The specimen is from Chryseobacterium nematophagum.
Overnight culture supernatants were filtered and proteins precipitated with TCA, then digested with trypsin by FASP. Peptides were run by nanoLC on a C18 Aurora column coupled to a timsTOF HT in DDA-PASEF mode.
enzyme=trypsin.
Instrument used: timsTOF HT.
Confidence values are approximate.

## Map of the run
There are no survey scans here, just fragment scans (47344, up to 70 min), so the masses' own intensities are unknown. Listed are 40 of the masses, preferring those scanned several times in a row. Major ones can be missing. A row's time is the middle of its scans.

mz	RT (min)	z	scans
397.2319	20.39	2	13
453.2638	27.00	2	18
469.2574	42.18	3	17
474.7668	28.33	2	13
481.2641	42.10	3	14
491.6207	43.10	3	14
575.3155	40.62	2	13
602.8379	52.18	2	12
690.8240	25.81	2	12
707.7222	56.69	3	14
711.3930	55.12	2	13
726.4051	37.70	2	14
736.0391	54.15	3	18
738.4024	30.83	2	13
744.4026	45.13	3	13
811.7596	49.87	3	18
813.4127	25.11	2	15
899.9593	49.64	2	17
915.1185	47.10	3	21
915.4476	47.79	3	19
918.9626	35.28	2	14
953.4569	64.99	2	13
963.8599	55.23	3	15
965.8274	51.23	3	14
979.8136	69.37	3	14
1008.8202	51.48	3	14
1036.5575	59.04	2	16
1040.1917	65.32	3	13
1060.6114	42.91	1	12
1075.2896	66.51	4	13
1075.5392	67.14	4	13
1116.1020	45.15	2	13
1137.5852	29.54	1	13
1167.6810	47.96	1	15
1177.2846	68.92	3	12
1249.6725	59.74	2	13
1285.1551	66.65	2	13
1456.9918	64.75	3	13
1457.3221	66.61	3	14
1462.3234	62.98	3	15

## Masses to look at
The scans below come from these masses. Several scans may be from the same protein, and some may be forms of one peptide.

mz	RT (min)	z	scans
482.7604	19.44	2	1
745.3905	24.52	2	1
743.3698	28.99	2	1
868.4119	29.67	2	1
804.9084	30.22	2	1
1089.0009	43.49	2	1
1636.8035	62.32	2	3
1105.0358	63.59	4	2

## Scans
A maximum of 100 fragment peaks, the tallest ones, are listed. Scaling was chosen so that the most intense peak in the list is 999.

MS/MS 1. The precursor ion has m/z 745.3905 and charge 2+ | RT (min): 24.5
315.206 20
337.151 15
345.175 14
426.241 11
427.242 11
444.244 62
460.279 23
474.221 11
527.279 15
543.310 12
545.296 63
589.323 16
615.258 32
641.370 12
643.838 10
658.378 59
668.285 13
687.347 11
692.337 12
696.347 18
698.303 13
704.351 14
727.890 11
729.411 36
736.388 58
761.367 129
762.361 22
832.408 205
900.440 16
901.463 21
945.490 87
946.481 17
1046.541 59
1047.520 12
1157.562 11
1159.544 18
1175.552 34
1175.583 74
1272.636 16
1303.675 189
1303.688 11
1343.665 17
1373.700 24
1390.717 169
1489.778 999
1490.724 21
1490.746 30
Fragment annotation: 460.279 [y4], 589.323 [y5], 704.351 [y6], 761.367 [y7], 832.408 [y8], 945.490 [y9], 1046.541 [y10], 1175.583 [y11], 1303.675 [y12], 1390.717 [y13], 315.206 [b3], 444.244 [b4], 545.296 [b5], 658.378 [b6], 729.411 [b7], 901.463 [b9], 1159.544 [b11], 1272.636 [b12], 1343.665 [b13], 1157.562 [y11-H2O], 643.838 [y12-NH3++], 1373.700 [y13-NH3], 687.347 [y13-NH3++], 426.241 [b4-H2O], 527.279 [b5-H2O], 736.388 [precursor-H2O++], 1489.778 [precursor], 345.175 [int(SKE)]
Call: VSKETLAGDEELAK
Confidence in the match: very strong
Also possible: -

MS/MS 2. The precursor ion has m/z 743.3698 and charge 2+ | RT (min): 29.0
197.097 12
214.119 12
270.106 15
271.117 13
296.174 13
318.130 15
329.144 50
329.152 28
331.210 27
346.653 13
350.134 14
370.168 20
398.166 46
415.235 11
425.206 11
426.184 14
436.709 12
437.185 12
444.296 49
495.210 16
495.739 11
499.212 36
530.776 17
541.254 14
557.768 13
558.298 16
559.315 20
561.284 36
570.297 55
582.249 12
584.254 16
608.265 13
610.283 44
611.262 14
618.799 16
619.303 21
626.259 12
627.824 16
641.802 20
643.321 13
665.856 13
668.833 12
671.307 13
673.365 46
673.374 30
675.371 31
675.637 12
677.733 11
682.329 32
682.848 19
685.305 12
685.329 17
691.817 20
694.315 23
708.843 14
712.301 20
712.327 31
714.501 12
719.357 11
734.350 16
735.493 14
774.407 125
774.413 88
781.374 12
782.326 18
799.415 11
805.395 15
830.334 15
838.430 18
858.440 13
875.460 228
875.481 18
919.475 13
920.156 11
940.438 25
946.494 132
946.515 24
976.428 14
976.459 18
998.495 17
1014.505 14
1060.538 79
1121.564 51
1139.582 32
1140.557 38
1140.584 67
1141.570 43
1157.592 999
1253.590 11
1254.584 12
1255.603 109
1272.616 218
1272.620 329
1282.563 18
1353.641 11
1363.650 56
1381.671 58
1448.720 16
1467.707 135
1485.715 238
Fragment annotation: 331.210 [y3], 444.296 [y4], 559.315 [y5], 673.365 [y6], 774.413 [y7], 875.460 [y8], 946.494 [y9], 1060.538 [y10], 530.776 [y10++], 1157.592 [y11], 1272.616 [y12], 214.119 [b2], 329.144 [b3], 712.327 [b7], 858.440 [y8-NH3], 1139.582 [y11-H2O], 1140.557 [y11-NH3], 570.297 [y11-H2O++], 1255.603 [y12-NH3], 694.315 [b7-H2O], 398.166 [int(DPNA)], 1141.570 [y11-NH3 isotope]
Call: NVDPNATTNDLGVR
Confidence in the match: very strong
Also possible: -

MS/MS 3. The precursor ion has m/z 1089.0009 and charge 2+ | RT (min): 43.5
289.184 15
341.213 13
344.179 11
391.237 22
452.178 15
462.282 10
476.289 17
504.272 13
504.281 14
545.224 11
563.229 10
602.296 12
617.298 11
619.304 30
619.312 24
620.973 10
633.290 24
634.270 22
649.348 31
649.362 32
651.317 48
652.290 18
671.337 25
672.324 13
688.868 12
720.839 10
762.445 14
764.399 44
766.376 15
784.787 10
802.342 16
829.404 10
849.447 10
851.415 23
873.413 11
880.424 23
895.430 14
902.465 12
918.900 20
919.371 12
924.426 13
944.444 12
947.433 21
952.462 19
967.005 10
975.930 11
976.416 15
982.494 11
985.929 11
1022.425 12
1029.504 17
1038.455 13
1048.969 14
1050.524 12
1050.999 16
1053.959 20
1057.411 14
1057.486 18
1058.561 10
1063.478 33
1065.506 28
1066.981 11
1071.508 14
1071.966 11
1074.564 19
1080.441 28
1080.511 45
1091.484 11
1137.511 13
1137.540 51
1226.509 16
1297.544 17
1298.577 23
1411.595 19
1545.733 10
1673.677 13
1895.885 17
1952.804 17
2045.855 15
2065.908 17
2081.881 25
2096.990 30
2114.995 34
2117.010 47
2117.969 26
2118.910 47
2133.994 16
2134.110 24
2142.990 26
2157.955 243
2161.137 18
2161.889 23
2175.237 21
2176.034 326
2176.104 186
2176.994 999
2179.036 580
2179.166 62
Fragment annotation: 289.184 [y3], 651.317 [y6], 764.399 [y7], 895.430 [y8], 952.462 [y9], 1137.540 [y11], 1297.544 [y12], 1411.595 [y13], 1673.677 [y15], 918.900 [y16++], 975.930 [y17++], 341.213 [b3], 504.281 [b4], 619.312 [b5], 766.376 [b6], 880.424 [b7], 633.290 [y6-H2O], 2045.855 [y18-H2O], 1022.425 [b8-H2O], 476.289 [a4], 2176.994 [precursor]
Call: LLNYDFNC[Carbamidomethyl]ANGMIM[Oxidation]NTAAK
Confidence in the match: strong
Also possible: -

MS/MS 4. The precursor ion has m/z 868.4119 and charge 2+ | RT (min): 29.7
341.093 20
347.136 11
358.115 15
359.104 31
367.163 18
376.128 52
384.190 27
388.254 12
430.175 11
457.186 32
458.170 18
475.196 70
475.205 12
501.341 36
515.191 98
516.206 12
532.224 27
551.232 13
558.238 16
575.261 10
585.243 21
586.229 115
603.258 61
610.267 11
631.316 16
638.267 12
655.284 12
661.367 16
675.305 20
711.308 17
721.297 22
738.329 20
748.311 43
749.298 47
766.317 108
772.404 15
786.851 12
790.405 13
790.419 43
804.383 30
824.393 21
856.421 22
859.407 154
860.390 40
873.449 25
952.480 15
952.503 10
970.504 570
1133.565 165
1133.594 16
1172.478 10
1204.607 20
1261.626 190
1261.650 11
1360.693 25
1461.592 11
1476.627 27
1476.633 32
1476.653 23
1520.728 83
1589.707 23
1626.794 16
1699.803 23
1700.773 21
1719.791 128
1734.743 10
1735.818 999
Fragment annotation: none made
Call: no reliable match

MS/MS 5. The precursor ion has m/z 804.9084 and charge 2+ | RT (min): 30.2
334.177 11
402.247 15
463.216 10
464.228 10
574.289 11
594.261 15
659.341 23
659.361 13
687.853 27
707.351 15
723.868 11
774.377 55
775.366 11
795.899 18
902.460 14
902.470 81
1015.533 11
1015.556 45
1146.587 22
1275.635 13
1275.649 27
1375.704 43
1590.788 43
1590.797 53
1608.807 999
Fragment annotation: 402.247 [y3], 659.341 [y5], 774.377 [y6], 902.470 [y7], 1015.556 [y8], 1146.587 [y9], 1275.635 [y10], 687.853 [y11++], 334.177 [b3], 463.216 [b4], 594.261 [b5], 707.351 [b6], 795.899 [precursor-H2O++], 1608.807 [precursor]
Call: YAVEMLKDQEQVR
Confidence in the match: very strong
Also possible: -

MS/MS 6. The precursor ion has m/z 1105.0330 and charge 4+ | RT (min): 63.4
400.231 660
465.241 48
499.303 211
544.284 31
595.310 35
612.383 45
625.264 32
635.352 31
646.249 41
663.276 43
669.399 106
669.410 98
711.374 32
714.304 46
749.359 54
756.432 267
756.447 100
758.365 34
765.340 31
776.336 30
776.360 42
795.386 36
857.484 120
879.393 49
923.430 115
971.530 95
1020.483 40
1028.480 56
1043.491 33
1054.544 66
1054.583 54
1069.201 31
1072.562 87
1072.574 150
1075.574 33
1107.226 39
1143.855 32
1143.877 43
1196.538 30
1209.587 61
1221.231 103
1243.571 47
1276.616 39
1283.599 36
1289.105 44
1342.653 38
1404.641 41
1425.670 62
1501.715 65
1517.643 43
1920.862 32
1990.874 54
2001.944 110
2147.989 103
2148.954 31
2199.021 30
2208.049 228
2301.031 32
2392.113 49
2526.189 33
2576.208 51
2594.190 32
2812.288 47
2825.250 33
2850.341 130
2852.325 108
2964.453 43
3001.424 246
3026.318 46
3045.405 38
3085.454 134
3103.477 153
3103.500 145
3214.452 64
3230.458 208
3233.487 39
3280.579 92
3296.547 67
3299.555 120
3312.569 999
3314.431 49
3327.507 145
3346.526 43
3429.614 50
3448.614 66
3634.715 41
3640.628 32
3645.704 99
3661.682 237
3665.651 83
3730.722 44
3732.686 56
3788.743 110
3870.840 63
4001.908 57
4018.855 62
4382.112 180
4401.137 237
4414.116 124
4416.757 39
Fragment annotation: none made
Call: unidentified

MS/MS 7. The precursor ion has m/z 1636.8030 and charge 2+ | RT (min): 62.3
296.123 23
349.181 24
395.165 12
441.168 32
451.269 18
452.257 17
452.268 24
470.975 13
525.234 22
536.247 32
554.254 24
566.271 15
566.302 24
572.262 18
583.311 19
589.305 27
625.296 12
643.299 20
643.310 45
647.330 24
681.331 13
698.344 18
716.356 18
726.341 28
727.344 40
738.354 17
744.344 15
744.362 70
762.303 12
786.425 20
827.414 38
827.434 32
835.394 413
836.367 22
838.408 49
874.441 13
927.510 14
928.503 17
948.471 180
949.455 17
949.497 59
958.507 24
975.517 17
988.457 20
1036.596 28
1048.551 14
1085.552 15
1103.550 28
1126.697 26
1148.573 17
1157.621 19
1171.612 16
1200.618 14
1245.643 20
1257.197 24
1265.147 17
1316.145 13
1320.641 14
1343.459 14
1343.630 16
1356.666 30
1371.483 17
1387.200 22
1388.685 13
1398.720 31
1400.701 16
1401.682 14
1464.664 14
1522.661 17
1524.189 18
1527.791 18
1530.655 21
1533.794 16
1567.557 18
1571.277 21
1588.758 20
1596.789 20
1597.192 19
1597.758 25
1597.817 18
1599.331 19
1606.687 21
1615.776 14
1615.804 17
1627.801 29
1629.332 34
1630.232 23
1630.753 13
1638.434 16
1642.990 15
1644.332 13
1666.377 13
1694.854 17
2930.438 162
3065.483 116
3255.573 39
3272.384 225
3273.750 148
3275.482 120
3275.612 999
Fragment annotation: none made
Call: no peptide assigned

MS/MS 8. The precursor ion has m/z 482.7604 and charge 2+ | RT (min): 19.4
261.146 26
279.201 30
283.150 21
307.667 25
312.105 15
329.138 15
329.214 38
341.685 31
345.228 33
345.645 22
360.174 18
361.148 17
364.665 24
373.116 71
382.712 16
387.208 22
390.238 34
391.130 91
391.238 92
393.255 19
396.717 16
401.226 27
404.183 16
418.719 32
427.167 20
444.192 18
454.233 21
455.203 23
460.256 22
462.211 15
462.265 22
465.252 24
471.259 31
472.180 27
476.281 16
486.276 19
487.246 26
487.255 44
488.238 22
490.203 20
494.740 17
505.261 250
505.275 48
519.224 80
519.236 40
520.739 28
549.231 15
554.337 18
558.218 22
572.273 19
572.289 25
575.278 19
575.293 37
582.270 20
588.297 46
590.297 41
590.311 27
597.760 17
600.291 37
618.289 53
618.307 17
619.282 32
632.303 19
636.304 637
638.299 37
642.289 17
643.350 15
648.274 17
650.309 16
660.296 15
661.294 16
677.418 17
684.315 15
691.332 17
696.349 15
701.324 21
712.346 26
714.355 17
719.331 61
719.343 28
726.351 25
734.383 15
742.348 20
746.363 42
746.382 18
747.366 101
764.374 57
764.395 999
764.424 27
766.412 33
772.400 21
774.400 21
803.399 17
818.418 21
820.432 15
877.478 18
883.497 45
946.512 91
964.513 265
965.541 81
Fragment annotation: 390.238 [y4], 505.261 [y5], 636.304 [y6], 764.395 [y7], 877.478 [y8], 329.214 [b3], 460.256 [b4], 575.293 [b5], 632.303 [b6], 719.343 [b7], 360.174 [b7++], 818.418 [b8], 487.255 [y5-H2O], 488.238 [y5-NH3], 618.289 [y6-H2O], 619.282 [y6-NH3], 746.382 [y7-H2O], 747.366 [y7-NH3], 701.324 [b7-H2O], 964.513 [precursor], 391.130 [int(MDGS)]
Call: SLKMDGSVK
Confidence in the match: very strong
Also possible: -

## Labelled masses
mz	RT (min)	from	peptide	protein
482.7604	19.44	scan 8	SLKMDGSVK	Trigger factor (A0A3M7LB21)
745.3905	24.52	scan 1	VSKETLAGDEELAK	Trigger factor (A0A3M7LB21)
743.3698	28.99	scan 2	NVDPNATTNDLGVR	Uncharacterized protein (A0A3M7LG06)
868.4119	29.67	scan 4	not assigned	-
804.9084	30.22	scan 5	YAVEMLKDQEQVR	Trigger factor (A0A3M7LB21)
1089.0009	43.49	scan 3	LLNYDFNC[Carbamidomethyl]ANGMIM[Oxidation]NTAAK	Uncharacterized protein (A0A3M7LG06)
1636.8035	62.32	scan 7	not assigned	-
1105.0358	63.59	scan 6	not assigned	-

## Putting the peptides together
- Scans 1, 5 and 8: 3 peptides of Trigger factor (D1631_06480, A0A3M7LB21). These scans cover residues 202-224 and 395-407 of its 444 residues.
- Scans 2 and 3: 2 peptides of Uncharacterized protein (D1632_04535, A0A3M7LG06). These scans cover residues 73-86 and 131-149 of its 176 residues.